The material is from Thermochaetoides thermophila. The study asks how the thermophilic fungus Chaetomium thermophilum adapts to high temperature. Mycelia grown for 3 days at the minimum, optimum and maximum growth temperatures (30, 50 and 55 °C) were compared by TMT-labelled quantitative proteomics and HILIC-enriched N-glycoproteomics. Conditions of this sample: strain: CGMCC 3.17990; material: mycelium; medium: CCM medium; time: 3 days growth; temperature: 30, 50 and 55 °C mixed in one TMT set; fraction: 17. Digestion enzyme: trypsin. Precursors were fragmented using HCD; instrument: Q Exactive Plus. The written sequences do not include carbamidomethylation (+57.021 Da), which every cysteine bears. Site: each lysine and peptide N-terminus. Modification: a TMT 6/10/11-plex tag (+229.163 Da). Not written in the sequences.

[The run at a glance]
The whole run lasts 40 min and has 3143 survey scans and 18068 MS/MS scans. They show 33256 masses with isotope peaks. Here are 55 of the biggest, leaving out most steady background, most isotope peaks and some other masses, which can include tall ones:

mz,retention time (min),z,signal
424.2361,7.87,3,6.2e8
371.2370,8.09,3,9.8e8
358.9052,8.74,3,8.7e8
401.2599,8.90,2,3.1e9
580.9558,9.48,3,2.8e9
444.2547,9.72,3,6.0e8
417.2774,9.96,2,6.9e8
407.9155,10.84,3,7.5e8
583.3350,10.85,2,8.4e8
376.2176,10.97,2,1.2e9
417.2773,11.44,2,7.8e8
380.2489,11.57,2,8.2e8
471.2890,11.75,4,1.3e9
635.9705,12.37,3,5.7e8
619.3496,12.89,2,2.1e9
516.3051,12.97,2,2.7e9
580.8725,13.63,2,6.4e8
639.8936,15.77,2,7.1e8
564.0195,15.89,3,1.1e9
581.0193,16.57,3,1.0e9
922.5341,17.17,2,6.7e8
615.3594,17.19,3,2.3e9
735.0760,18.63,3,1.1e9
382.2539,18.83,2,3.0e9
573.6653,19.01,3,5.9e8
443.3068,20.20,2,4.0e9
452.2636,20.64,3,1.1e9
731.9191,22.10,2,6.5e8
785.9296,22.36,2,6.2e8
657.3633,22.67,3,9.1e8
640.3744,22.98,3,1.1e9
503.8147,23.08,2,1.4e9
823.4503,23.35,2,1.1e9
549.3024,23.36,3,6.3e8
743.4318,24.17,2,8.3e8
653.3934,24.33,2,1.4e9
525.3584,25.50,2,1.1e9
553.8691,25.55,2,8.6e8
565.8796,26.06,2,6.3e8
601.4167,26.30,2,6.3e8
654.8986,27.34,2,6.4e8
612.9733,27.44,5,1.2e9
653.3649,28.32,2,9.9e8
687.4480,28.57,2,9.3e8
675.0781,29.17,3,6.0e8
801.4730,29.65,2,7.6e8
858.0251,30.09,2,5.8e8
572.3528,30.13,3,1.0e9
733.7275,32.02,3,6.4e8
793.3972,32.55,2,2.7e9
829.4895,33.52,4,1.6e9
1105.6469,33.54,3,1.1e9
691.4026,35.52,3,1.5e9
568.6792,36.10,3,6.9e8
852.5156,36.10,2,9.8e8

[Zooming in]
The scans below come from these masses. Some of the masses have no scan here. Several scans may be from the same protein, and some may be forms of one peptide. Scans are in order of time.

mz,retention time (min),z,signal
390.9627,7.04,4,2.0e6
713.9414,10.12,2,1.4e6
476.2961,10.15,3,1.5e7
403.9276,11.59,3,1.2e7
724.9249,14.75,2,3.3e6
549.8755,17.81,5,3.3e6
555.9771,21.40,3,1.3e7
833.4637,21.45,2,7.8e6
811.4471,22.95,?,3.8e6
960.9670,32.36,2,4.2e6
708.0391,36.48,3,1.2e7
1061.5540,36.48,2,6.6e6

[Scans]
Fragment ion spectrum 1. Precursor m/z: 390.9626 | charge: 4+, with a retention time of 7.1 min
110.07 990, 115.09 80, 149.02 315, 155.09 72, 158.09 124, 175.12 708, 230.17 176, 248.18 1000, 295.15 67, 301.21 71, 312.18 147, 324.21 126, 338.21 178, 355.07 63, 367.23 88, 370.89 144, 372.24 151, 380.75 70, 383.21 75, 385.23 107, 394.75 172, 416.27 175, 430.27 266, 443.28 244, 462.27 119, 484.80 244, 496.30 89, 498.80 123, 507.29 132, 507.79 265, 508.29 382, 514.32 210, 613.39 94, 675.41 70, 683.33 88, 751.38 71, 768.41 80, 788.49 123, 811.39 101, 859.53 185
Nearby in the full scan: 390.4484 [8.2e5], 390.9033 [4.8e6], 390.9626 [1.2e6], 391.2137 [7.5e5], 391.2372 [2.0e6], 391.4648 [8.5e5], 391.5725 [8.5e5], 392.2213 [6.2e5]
Proposed sequence: AAAAVHQYAHHR (0.98)
Assignments: 175.12 -> y(1), 312.18 -> y(2), 683.33 -> y(5), 811.39 -> y(6), 301.21 -> b(1), 372.24 -> b(2), 443.28 -> b(3), 514.32 -> b(4), 613.39 -> b(5), 158.09 -> y(1)-NH3, 295.15 -> y(2)-NH3, 110.07 -> imm. H, 230.17 -> whole tag

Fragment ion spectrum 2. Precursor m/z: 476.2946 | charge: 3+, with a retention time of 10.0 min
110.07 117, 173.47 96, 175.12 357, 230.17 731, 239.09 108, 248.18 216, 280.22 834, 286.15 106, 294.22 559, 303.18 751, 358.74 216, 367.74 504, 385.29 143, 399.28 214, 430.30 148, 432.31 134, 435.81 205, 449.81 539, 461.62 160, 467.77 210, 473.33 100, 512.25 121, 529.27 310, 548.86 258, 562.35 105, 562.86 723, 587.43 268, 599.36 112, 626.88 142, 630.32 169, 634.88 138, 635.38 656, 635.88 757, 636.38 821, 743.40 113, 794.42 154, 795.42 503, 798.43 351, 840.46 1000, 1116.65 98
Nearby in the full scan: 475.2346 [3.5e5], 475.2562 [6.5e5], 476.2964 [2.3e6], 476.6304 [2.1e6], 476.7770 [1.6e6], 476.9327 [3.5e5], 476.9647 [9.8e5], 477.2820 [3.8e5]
Proposed sequence: KPLTPEQR (0.99)
Assignments: 175.12 -> y(1), 303.18 -> y(2), 529.27 -> y(4), 630.32 -> y(5), 743.40 -> y(6), 840.46 -> y(7), 587.43 -> b(1), 294.22 -> b(1)++, 399.28 -> b(3)++, 449.81 -> b(4)++, 562.86 -> b(6)++, 626.88 -> b(7)++, 286.15 -> y(2)-NH3, 512.25 -> y(4)-NH3, 230.17 -> whole tag

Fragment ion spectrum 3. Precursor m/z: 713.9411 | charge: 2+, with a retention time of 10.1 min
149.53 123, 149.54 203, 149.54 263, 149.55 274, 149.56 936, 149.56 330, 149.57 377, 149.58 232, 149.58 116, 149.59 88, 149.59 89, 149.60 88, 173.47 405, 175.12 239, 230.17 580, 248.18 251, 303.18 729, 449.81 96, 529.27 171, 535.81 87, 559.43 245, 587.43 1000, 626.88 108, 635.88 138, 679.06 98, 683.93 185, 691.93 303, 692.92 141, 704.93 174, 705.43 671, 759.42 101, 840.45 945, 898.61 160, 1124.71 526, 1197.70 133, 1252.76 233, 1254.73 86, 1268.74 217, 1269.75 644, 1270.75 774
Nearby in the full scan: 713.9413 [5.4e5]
Same neutral mass as scan 2, in a different charge state and at about the same time. Recurring here: scan 2's b(1), b(4)++, b(7)++, y(1), y(2), y(4) and y(7).
Proposed sequence: KPLTPEQR (0.90)
Assignments: 175.12 -> y(1), 303.18 -> y(2), 529.27 -> y(4), 840.45 -> y(7), 587.43 -> b(1), 898.61 -> b(4), 449.81 -> b(4)++, 1124.71 -> b(6), 1252.76 -> b(7), 626.88 -> b(7)++, 559.43 -> a(1), 704.93 -> precursor-H2O++, 705.43 -> precursor-NH3++, 230.17 -> whole tag

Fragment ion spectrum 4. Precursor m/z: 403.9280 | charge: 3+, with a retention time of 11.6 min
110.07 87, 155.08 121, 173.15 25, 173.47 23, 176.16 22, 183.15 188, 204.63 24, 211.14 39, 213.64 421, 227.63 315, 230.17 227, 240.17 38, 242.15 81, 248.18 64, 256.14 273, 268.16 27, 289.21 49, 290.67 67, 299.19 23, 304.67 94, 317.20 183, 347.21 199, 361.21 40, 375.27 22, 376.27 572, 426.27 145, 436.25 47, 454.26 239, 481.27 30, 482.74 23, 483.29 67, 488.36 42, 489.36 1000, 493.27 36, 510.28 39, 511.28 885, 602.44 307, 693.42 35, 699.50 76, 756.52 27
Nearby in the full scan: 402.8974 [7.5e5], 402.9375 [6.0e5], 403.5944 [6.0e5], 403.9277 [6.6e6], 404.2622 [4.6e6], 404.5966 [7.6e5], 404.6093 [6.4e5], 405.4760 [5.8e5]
Proposed sequence: SHGPILK (0.99)
Assignments: 376.27 -> y(1), 489.36 -> y(2), 602.44 -> y(3), 699.50 -> y(4), 756.52 -> y(5), 317.20 -> b(1), 454.26 -> b(2), 227.63 -> b(2)++, 511.28 -> b(3), 256.14 -> b(3)++, 304.67 -> b(4)++, 361.21 -> b(5)++, 436.25 -> b(2)-H2O, 493.27 -> b(3)-H2O, 289.21 -> a(1), 426.27 -> a(2), 483.29 -> a(3), 155.08 -> int GP, 183.15 -> int PI-CO, 211.14 -> int PI, 268.16 -> int GPI, 110.07 -> imm. H, 230.17 -> whole tag

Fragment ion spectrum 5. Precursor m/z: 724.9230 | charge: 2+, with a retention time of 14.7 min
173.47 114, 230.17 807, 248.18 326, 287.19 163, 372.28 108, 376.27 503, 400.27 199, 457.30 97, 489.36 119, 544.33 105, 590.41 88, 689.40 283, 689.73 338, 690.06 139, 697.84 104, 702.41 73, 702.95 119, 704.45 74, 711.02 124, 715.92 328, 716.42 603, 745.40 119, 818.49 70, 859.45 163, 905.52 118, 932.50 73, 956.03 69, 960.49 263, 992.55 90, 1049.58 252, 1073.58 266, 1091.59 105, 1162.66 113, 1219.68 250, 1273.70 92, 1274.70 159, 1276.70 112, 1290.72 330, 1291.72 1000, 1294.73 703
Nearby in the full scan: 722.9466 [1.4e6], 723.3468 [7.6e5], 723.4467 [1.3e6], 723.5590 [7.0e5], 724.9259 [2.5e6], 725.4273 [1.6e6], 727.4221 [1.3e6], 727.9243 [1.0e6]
Proposed sequence: GLGSSNNTLK (0.99)
Assignments: 376.27 -> y(1), 489.36 -> y(2), 590.41 -> y(3), 704.45 -> y(4), 818.49 -> y(5), 905.52 -> y(6), 992.55 -> y(7), 1049.58 -> y(8), 1162.66 -> y(9), 287.19 -> b(1), 400.27 -> b(2), 457.30 -> b(3), 544.33 -> b(4), 745.40 -> b(6), 859.45 -> b(7), 960.49 -> b(8), 1073.58 -> b(9), 372.28 -> a(2), 932.50 -> a(8), 715.92 -> precursor-H2O++, 716.42 -> precursor-NH3++, 230.17 -> whole tag

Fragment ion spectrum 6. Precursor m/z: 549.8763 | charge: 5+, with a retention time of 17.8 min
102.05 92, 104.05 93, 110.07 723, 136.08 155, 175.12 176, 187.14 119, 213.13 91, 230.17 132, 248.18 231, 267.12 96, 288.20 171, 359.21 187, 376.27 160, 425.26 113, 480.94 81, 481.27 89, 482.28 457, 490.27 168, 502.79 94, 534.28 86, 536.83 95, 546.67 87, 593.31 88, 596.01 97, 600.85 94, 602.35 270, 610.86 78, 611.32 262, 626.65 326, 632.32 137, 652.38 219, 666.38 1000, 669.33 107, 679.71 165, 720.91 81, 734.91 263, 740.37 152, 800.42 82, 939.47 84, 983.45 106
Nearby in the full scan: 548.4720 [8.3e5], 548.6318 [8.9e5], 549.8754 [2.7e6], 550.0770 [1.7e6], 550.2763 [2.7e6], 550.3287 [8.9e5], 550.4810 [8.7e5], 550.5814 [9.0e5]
Proposed sequence: EPHLRPLMQHMYDQEEGHLR (0.99)
Assignments: 175.12 -> y(1), 288.20 -> y(2), 425.26 -> y(3), 213.13 -> y(3)++, 482.28 -> y(4), 611.32 -> y(5), 740.37 -> y(6), 983.45 -> y(8), 359.21 -> b(1), 536.83 -> b(7)++, 602.35 -> b(8)++, 666.38 -> b(9)++, 734.91 -> b(10)++, 490.27 -> b(10)+++, 800.42 -> b(11)++, 939.47 -> b(13)++, 626.65 -> b(13)+++, 669.33 -> b(14)+++, 102.05 -> imm. E, 104.05 -> imm. M, 110.07 -> imm. H, 136.08 -> imm. Y, 230.17 -> whole tag

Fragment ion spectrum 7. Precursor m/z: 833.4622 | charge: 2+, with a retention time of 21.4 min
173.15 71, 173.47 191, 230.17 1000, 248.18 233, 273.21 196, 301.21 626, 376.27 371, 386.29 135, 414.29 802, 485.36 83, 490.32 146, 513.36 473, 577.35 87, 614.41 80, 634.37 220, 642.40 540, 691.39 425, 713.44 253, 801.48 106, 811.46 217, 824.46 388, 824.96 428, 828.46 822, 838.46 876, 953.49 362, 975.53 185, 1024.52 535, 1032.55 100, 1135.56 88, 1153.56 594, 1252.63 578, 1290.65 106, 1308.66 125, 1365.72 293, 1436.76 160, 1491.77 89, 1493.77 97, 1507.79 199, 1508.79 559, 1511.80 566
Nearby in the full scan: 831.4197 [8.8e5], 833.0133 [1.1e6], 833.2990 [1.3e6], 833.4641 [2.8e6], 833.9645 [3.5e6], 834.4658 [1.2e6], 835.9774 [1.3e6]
Proposed sequence: AIVEADFGGSNK (0.99)
Assignments: 376.27 -> y(1), 490.32 -> y(2), 577.35 -> y(3), 634.37 -> y(4), 691.39 -> y(5), 838.46 -> y(6), 953.49 -> y(7), 1024.52 -> y(8), 1153.56 -> y(9), 1252.63 -> y(10), 1365.72 -> y(11), 301.21 -> b(1), 414.29 -> b(2), 513.36 -> b(3), 642.40 -> b(4), 713.44 -> b(5), 828.46 -> b(6), 975.53 -> b(7), 1032.55 -> b(8), 1290.65 -> b(11), 1135.56 -> y(9)-H2O, 273.21 -> a(1), 386.29 -> a(2), 485.36 -> a(3), 614.41 -> a(4), 824.46 -> precursor-H2O++, 824.96 -> precursor-NH3++, 230.17 -> whole tag

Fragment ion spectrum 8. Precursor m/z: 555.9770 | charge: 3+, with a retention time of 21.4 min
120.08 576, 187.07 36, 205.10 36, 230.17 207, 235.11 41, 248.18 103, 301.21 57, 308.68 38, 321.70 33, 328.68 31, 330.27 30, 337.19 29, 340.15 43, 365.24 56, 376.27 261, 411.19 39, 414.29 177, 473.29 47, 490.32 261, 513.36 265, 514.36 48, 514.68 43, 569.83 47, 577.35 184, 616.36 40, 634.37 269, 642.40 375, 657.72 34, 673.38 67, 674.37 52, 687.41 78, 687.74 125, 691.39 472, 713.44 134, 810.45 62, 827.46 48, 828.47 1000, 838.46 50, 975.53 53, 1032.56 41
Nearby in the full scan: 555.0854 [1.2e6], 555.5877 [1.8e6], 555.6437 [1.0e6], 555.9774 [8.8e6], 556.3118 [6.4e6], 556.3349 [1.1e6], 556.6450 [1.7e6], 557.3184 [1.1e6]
Same neutral mass as scan 7, in a different charge state and at about the same time. The peaks in common include scan 7's b(7), b(8), y(1), y(2), y(3), y(4), y(5) and y(6).
Proposed sequence: AIVEADFGGSNK (0.99)
Assignments: 376.27 -> y(1), 490.32 -> y(2), 577.35 -> y(3), 634.37 -> y(4), 691.39 -> y(5), 838.46 -> y(6), 301.21 -> b(1), 414.29 -> b(2), 513.36 -> b(3), 642.40 -> b(4), 713.44 -> b(5), 828.47 -> b(6), 975.53 -> b(7), 1032.56 -> b(8), 473.29 -> y(2)-NH3, 616.36 -> y(4)-H2O, 308.68 -> y(4)-H2O++, 673.38 -> y(5)-H2O, 674.37 -> y(5)-NH3, 337.19 -> y(5)-H2O++, 810.45 -> b(6)-H2O, 187.07 -> int AD, 205.10 -> int FG, 120.08 -> imm. F, 230.17 -> whole tag

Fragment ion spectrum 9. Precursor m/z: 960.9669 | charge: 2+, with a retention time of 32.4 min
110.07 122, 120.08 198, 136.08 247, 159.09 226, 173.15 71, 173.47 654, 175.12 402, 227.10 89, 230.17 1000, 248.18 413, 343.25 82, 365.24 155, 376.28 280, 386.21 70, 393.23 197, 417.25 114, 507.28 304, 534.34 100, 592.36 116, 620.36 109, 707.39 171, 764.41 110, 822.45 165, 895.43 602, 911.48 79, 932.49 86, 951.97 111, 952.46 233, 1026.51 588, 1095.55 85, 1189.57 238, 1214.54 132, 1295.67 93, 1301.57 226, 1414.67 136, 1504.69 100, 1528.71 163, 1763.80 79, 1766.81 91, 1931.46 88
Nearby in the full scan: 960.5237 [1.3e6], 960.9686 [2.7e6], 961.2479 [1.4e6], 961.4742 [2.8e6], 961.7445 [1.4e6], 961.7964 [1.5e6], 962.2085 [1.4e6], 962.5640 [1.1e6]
Proposed sequence: YNLSGFDYWELER (0.99)
Assignments: 175.12 -> y(1), 417.25 -> y(3), 895.43 -> y(6), 1214.54 -> y(9), 1301.57 -> y(10), 1414.67 -> y(11), 1528.71 -> y(12), 393.23 -> b(1), 507.28 -> b(2), 620.36 -> b(3), 707.39 -> b(4), 764.41 -> b(5), 911.48 -> b(6), 1026.51 -> b(7), 1189.57 -> b(8), 1504.69 -> b(10), 365.24 -> a(1), 592.36 -> a(3), 951.97 -> precursor-H2O++, 952.46 -> precursor-NH3++, 120.08 -> imm. F, 136.08 -> imm. Y, 159.09 -> imm. W, 230.17 -> whole tag
Looks chimeric with: ELFPSEYLSPEVQAQLPEGYK (3+), giving 376.28 -> y(1), 822.45 -> y(5), 932.49 -> b(6), 1095.55 -> b(7), 1295.67 -> b(9)

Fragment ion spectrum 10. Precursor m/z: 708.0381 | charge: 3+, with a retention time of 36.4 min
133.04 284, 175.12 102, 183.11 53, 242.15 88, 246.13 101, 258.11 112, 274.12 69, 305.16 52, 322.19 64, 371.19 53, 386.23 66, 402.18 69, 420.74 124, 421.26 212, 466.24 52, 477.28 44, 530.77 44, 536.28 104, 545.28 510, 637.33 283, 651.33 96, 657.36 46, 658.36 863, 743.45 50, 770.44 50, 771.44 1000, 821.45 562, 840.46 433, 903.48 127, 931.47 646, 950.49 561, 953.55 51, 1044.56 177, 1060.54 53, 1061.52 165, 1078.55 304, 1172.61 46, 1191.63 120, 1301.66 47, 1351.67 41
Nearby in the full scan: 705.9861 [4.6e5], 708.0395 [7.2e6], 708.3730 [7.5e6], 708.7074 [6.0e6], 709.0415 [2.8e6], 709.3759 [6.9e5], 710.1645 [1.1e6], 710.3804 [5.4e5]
Proposed sequence: EADILCLQEIATDVFR (0.99)
Assignments: 175.12 -> y(1), 322.19 -> y(2), 421.26 -> y(3), 536.28 -> y(4), 637.33 -> y(5), 821.45 -> y(7), 950.49 -> y(8), 1078.55 -> y(9), 1191.63 -> y(10), 1351.67 -> y(11), 545.28 -> b(3), 658.36 -> b(4), 771.44 -> b(5), 931.47 -> b(6), 1044.56 -> b(7), 1172.61 -> b(8), 1301.66 -> b(9), 305.16 -> y(2)-NH3, 1060.54 -> y(9)-H2O, 1061.52 -> y(9)-NH3, 530.77 -> y(9)-H2O++, 743.45 -> a(5), 903.48 -> a(6), 242.15 -> int LQ, 246.13 -> int LC-CO, 258.11 -> int QE, 274.12 -> int LC, 371.19 -> int LQE, 402.18 -> int CLQ, 133.04 -> imm. C(cam)

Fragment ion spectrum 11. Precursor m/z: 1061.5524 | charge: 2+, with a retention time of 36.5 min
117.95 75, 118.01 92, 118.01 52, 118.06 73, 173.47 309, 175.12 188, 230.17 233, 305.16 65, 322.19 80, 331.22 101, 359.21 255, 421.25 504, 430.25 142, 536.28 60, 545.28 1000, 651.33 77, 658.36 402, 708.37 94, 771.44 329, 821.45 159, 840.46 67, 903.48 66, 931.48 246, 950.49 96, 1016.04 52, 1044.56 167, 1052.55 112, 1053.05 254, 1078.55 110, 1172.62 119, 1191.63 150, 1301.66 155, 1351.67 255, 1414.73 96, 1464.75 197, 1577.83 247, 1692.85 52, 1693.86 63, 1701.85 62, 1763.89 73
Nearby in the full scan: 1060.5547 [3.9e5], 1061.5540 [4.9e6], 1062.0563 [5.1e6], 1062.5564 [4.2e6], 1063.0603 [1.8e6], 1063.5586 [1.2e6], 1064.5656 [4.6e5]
Same neutral mass as scan 10, at another charge and at about the same time. Shared peaks include scan 10's y(2), y(3), y(4), y(7), y(8), y(9), y(10) and y(11).
Proposed sequence: EADILCLQEIATDVFR (0.99)
Assignments: 175.12 -> y(1), 322.19 -> y(2), 421.25 -> y(3), 536.28 -> y(4), 708.37 -> y(6), 821.45 -> y(7), 950.49 -> y(8), 1078.55 -> y(9), 1191.63 -> y(10), 1351.67 -> y(11), 1464.75 -> y(12), 1577.83 -> y(13), 1692.85 -> y(14), 1763.89 -> y(15), 359.21 -> b(1), 430.25 -> b(2), 545.28 -> b(3), 658.36 -> b(4), 771.44 -> b(5), 931.48 -> b(6), 1044.56 -> b(7), 1172.62 -> b(8), 1301.66 -> b(9), 1414.73 -> b(10), 1701.85 -> b(13), 305.16 -> y(2)-NH3, 331.22 -> a(1), 903.48 -> a(6), 1052.55 -> precursor-H2O++, 1053.05 -> precursor-NH3++, 230.17 -> whole tag, 1693.86 -> y(14) isotope

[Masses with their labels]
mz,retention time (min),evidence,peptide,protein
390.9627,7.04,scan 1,AAAAVHQYAHHR,PH domain-containing protein (G0S0E0)
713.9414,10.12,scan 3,KPLTPEQR,COQ7
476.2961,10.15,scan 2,KPLTPEQR,COQ7
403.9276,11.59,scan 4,SHGPILK,PH domain-containing protein (G0S0E0)
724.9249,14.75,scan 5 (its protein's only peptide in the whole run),GLGSSNNTLK,14-3-3 domain-containing protein (G0SGD5) (rests on one peptide)
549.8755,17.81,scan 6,EPHLRPLMQHMYDQEEGHLR,COQ7
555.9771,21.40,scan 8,AIVEADFGGSNK,CCR4-Not complex 3'-5'-exoribonuclease subunit Ccr4 (G0SH31)
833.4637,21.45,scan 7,AIVEADFGGSNK,CCR4-Not complex 3'-5'-exoribonuclease subunit Ccr4 (G0SH31)
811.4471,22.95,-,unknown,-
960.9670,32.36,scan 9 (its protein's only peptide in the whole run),YNLSGFDYWELER,GH18 domain-containing protein (G0SG65) (rests on one peptide)
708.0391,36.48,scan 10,EADILCLQEIATDVFR,CCR4-Not complex 3'-5'-exoribonuclease subunit Ccr4 (G0SH31)
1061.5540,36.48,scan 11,EADILCLQEIATDVFR,CCR4-Not complex 3'-5'-exoribonuclease subunit Ccr4 (G0SH31)

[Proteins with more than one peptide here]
- Scans 1 and 4: 2 peptides of PH domain-containing protein (CTHT_0009680, G0S0E0, Chaetomium thermophilum). These scans cover residues 374-380 and 1079-1090 of its 1393 residues.
- Scans 2, 3 and 6: 2 peptides of 5-demethoxyubiquinone hydroxylase, mitochondrial (COQ7, G0S9I3, Chaetomium thermophilum). These scans cover residues 70-77 and 109-128 of its 260 residues.
- Scans 7, 8, 10 and 11: 2 peptides of CCR4-Not complex 3'-5'-exoribonuclease subunit Ccr4 (CTHT_0068500, G0SH31, Chaetomium thermophilum). These scans cover residues 475-490 and 795-806 of its 839 residues.